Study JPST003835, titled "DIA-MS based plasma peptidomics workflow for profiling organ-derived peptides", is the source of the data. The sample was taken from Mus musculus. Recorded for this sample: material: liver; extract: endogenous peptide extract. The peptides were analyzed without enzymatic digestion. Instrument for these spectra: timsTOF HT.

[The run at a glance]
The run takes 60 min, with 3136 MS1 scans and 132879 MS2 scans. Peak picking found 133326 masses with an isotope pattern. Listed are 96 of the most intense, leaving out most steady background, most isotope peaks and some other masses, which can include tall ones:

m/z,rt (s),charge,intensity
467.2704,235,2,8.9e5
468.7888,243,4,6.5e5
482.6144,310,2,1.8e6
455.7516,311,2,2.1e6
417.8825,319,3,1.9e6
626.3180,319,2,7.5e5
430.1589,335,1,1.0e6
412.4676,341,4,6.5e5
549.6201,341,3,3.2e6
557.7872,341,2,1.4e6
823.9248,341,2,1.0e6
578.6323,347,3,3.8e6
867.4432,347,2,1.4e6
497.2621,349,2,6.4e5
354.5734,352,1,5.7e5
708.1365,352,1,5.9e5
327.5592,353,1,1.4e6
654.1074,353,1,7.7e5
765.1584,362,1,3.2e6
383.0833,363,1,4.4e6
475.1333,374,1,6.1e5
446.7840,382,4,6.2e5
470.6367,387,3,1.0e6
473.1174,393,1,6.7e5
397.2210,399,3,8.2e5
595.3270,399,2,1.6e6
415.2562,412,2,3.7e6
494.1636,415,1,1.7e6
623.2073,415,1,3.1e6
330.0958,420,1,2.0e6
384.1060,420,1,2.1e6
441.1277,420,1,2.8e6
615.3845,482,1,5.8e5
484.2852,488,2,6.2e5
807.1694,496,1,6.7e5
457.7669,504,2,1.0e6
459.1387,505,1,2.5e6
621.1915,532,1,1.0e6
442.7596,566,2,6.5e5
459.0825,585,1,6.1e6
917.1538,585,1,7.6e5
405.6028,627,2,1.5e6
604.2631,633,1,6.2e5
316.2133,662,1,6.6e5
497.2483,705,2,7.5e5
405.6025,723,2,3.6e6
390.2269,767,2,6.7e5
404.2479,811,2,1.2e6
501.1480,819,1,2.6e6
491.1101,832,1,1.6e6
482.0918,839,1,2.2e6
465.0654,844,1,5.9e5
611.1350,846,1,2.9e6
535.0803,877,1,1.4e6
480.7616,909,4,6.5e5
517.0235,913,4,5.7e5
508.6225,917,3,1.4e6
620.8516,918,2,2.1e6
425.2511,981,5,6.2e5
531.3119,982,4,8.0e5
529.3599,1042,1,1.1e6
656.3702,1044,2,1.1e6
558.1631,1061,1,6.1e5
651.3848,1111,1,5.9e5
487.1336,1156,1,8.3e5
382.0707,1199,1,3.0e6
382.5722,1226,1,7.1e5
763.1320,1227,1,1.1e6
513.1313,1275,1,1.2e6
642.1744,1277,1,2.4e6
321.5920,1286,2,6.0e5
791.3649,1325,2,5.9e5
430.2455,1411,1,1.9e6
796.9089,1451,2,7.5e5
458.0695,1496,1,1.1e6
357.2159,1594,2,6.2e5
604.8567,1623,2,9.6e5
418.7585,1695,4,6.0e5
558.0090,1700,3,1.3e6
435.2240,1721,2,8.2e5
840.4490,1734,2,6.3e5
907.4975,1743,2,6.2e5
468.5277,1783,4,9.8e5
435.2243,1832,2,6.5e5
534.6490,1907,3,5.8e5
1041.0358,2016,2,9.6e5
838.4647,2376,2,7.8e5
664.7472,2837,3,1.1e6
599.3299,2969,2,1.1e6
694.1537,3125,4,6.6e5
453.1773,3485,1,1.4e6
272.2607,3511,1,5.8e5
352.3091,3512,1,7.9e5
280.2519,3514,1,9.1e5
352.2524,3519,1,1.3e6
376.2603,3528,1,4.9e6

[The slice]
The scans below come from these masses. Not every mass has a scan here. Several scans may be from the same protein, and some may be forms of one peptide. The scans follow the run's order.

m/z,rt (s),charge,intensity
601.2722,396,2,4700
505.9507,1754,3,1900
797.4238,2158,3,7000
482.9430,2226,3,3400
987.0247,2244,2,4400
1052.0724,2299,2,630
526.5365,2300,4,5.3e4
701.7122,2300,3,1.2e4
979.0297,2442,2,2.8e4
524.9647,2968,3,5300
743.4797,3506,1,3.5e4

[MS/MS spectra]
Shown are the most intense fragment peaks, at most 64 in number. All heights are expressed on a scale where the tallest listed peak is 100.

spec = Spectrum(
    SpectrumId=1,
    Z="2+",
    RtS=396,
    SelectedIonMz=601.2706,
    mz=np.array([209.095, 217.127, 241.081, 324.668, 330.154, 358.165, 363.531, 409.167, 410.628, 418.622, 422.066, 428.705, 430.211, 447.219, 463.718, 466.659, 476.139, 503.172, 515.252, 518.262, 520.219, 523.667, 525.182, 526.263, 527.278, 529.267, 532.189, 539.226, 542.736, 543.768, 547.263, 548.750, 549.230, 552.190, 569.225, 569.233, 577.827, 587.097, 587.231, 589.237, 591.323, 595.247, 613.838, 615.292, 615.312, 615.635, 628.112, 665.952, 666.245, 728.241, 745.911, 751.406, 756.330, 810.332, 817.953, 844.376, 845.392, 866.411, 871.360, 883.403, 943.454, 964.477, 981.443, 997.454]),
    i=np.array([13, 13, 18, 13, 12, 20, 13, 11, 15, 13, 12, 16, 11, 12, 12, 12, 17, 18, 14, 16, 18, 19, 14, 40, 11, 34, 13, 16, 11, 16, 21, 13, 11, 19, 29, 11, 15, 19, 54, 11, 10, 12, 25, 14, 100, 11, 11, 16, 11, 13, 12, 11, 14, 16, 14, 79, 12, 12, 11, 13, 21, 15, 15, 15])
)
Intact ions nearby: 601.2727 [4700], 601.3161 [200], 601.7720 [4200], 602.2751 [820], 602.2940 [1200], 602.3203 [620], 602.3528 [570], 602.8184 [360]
Ranking:
1. EEVNDPAKNDA (very strong, 99%)
Peak annotations: b2-H2O = 241.081 | b3 = 358.165 | y4 = 447.219 | y9-NH3++ = 463.718 | y5 = 518.262 | internal PAKND = 526.263 | b5-H2O = 569.225 | b5 = 587.231 | y6 = 615.312 | y8 = 844.376 | b8 = 883.403 | y9 = 943.454 | b9 = 997.454

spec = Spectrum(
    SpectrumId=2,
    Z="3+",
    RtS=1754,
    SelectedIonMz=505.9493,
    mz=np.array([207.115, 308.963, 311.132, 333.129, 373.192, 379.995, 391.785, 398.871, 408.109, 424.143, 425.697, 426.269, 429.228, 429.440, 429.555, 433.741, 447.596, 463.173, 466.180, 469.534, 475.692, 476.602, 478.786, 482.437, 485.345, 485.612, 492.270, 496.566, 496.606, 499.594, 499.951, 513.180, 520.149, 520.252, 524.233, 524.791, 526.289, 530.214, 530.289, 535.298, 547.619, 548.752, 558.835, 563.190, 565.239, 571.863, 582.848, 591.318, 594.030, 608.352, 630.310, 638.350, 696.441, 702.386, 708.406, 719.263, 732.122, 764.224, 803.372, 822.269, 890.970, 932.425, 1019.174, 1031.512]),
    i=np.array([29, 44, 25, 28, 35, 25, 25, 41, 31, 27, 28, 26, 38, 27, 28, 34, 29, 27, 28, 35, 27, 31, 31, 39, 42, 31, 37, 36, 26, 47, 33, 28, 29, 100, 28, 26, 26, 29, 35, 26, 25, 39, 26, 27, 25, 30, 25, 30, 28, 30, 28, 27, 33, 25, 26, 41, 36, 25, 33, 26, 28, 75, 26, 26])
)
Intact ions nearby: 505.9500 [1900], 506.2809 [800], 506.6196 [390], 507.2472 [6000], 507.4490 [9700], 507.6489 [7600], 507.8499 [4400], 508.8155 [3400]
Ranking:
1. RSEFPWEVPKKL (strong, 90%)
Peak annotations: y4 = 485.345 | b4 = 520.252 | b7 = 932.425

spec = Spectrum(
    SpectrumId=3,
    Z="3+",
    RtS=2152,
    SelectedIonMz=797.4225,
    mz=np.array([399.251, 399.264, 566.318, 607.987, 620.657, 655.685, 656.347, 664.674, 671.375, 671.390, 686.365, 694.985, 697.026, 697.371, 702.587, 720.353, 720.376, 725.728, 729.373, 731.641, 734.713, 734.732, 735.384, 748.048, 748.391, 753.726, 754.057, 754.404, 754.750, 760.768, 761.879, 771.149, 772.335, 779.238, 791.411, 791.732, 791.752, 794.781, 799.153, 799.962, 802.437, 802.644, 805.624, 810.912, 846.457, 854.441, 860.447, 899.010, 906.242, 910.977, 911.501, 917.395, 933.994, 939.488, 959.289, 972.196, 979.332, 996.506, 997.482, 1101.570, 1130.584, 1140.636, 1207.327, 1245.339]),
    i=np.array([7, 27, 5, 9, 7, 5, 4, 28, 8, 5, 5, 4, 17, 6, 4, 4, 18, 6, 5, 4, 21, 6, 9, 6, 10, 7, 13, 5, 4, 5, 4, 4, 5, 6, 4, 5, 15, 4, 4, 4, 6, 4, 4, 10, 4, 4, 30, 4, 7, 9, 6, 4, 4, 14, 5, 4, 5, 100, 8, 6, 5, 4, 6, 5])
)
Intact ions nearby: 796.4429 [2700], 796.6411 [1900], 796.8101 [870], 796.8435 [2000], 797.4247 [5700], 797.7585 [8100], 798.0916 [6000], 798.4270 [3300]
Ranking:
1. NFRSISKAM[+15.9949]VENGGLVTGNPLGI (strong, 90%)
Peak annotations: y4 = 399.264 | y7 = 671.375 | parent-H2O+++ = 791.411 | parent-NH3+++ = 791.752 | b15++ = 810.912 | b16++ = 860.447 | b17++ = 910.977 | b18++ = 939.488 | b19++ = 996.506 | b21++ = 1101.570

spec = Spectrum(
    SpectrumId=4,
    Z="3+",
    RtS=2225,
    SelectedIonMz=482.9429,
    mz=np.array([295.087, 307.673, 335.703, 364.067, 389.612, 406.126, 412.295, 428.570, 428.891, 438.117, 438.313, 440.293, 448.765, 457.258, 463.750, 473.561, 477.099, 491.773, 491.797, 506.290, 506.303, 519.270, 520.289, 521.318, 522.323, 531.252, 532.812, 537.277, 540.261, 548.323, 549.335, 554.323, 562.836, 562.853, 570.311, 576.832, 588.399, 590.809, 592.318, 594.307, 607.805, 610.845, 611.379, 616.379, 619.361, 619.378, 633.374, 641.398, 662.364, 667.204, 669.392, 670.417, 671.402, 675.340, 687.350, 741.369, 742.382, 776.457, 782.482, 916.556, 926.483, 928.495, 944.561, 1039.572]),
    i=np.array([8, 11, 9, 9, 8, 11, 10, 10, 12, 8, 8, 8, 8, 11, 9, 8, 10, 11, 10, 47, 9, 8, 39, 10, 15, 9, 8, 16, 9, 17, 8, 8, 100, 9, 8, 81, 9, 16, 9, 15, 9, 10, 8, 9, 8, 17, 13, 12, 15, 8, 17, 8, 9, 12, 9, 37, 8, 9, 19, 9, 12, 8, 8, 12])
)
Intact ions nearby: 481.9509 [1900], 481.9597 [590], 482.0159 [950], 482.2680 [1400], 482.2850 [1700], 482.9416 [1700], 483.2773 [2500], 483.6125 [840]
Ranking:
1. AHQSIGFKGILLY (very strong, 99%)
Peak annotations: internal KGIL = 412.295 | b9++ = 463.750 | b5-H2O = 519.270 | b10++ = 520.289 | b5 = 537.277 | b11++ = 576.832 | b6 = 594.307 | b12++ = 633.374 | b7 = 741.369 | b9 = 926.483 | b10 = 1039.572

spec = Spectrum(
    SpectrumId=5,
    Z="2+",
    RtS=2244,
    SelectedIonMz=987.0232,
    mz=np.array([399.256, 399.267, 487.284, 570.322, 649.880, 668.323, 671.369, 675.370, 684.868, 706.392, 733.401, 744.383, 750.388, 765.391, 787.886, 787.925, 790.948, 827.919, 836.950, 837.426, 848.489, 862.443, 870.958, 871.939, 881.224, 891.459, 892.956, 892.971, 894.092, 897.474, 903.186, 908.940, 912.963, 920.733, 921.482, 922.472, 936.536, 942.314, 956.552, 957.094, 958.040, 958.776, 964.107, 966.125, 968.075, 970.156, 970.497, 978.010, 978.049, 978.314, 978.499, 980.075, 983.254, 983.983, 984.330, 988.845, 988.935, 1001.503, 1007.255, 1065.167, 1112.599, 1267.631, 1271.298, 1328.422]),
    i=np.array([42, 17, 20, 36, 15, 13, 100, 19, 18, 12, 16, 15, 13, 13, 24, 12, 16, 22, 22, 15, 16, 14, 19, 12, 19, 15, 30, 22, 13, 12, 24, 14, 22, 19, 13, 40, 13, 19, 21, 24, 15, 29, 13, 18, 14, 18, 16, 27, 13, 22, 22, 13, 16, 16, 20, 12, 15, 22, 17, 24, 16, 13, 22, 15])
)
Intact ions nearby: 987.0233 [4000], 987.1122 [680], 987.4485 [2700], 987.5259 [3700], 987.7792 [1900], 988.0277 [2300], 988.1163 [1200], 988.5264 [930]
Relative to scan 3, this peptide measures about 417.21 Da lighter. Shared peaks include scan 3's y4 and y7. Shifted by that mass, divided by the ion's charge: scan 3's b19++ to 787.886 (b16++ here), b21++ to 892.971 (b18++ here).
Ranking:
1. SISKAM[+15.9949]VENGGLVTGNPLGI (strong, 90%)
Peak annotations: y4 = 399.256 | b5 = 487.284 | y6 = 570.322 | y7 = 671.369 | b7 = 733.401 | b16++ = 787.886 | b17-NH3++ = 827.919 | b8 = 862.443 | b18++ = 892.971 | b19-NH3++ = 912.963 | b19++ = 921.482 | parent-H2O++ = 978.010 | parent-NH3++ = 978.499

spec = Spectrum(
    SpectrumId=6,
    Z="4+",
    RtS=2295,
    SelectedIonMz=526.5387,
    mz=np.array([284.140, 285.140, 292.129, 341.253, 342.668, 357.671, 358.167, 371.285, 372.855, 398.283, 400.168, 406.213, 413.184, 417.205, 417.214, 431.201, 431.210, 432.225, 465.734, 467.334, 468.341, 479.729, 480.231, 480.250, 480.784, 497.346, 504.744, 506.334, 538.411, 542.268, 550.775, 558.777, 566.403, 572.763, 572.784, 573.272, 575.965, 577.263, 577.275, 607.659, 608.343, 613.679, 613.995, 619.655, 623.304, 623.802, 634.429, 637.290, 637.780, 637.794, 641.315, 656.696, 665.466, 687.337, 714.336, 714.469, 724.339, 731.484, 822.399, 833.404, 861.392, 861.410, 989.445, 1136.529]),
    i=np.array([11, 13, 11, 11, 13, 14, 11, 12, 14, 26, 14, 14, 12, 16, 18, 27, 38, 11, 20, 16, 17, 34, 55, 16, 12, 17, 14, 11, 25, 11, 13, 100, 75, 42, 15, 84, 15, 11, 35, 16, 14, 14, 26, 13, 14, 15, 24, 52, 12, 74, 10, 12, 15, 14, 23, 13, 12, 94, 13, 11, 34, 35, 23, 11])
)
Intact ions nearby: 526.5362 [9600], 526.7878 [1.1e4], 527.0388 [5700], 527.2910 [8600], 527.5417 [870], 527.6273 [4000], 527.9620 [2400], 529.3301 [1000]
Ranking:
1. HFGRSEFPWEVPKKLVF (very strong, 99%)
Peak annotations: b5-H2O++ = 284.140 | b2 = 285.140 | internal KLV = 341.253 | b6++ = 357.671 | internal PWE = 413.184 | b7++ = 431.201 | internal FPW = 431.210 | internal PKKL = 467.334 | b8++ = 479.729 | b4-H2O = 480.250 | y4 = 506.334 | internal PKKLV = 566.403 | b9++ = 572.763 | b14+++ = 575.965 | y5 = 634.429 | b10++ = 637.290 | b10++ 13C = 637.794 | b6 = 714.336 | y6-NH3 = 714.469 | y6 = 731.484 | a7 = 833.404 | b7 = 861.392

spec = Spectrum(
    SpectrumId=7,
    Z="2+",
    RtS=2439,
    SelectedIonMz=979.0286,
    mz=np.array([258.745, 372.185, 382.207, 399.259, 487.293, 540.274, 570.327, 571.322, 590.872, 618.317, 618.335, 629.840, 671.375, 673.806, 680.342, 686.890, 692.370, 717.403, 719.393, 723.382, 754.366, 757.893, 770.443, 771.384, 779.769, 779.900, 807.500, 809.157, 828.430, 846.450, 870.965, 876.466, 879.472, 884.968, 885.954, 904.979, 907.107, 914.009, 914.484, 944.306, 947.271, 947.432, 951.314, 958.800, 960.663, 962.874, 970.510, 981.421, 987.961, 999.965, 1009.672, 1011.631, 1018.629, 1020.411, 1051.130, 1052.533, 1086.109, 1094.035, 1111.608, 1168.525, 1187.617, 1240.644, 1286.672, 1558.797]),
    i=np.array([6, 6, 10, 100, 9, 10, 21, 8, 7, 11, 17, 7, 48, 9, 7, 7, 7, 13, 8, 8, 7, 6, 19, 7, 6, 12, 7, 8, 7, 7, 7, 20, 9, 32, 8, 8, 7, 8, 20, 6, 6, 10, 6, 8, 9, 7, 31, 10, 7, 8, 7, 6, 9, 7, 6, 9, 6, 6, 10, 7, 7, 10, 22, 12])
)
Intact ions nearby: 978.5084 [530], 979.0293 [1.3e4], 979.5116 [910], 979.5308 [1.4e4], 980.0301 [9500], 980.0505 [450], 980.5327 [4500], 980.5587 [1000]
Compared with scan 5, the neutral mass is about 15.99 Da lighter. Shared peaks include that scan's b5, y4, y6 and y7. Moved by the same mass, divided by the ion's charge: scan 5's b7 to 717.403, b8 to 846.450, b16++ to 779.900, b18++ to 884.968.
Ranking:
1. SISKAMVENGGLVTGNPLGI (very strong, 99%)
Peak annotations: y4 = 399.259 | b5 = 487.293 | y6 = 570.327 | b6 = 618.335 | y7 = 671.375 | b7 = 717.403 | y8 = 770.443 | b16-NH3++ = 771.384 | b16++ = 779.900 | b17++ = 828.430 | b8 = 846.450 | b18-NH3++ = 876.466 | b18++ = 884.968 | b19-NH3++ = 904.979 | parent-NH3++ = 970.510 | y12 = 1111.608 | b12 = 1187.617 | y13 = 1240.644 | b13 = 1286.672 | b16 = 1558.797

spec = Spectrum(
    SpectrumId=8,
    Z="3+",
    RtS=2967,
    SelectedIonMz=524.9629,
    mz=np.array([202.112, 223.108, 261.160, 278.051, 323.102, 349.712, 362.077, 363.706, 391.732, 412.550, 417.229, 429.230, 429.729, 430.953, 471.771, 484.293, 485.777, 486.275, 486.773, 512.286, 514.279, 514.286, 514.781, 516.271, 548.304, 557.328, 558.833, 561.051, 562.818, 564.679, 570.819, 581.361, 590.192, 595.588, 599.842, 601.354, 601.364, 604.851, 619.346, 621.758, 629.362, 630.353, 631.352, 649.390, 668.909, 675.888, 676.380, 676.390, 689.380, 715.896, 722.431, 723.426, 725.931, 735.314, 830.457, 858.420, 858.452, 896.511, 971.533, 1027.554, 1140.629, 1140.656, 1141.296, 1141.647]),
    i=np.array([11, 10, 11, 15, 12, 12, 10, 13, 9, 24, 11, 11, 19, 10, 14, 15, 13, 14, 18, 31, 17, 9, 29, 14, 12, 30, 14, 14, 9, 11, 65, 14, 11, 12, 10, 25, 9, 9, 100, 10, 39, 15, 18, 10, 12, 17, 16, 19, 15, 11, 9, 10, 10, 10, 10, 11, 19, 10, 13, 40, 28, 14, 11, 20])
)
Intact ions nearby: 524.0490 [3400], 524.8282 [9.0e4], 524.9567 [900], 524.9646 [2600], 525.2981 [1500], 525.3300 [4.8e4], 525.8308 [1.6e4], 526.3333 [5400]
Ranking:
1. AIHHGIPMIGIPLFG (very strong, 99%)
Peak annotations: y2 = 223.108 | b7++ = 363.706 | b8++ = 429.230 | b9++ = 485.777 | b9++ 13C = 486.275 | b10++ = 514.279 | b5 = 516.271 | b11++ = 570.819 | a6 = 601.354 | b12++ = 619.346 | b6 = 629.362 | b13++ = 675.888 | b13++ 13C = 676.390 | b10 = 1027.554 | b11 = 1140.629

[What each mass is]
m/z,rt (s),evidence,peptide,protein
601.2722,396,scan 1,EEVNDPAKNDA,Acadvl
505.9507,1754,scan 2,RSEFPWEVPKKL,Mat1a
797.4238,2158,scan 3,NFRSISKAM[+15.9949]VENGGLVTGNPLGI,Acadvl
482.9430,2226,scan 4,AHQSIGFKGILLY,Acadvl
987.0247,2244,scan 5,SISKAM[+15.9949]VENGGLVTGNPLGI,Acadvl
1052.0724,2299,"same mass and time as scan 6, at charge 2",HFGRSEFPWEVPKKLVF,Mat1a
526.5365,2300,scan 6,HFGRSEFPWEVPKKLVF,Mat1a
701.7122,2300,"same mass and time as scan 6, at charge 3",HFGRSEFPWEVPKKLVF,Mat1a
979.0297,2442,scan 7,SISKAMVENGGLVTGNPLGI,Acadvl
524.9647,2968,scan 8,AIHHGIPMIGIPLFG,Ugt2b36
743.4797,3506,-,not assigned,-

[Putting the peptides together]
- Scans 1, 3, 4, 5 and 7: 4 peptides of Very long-chain specific acyl-CoA dehydrogenase, mitochondrial (Acadvl, P50544). These scans cover residues 115-125, 181-193 and 634-656 of its 656 residues.
- Scans 2 and 6: 2 peptides of S-adenosylmethionine synthase isoform type-1 (Mat1a, Q91X83). These scans cover residues 380-396 of its 396 residues.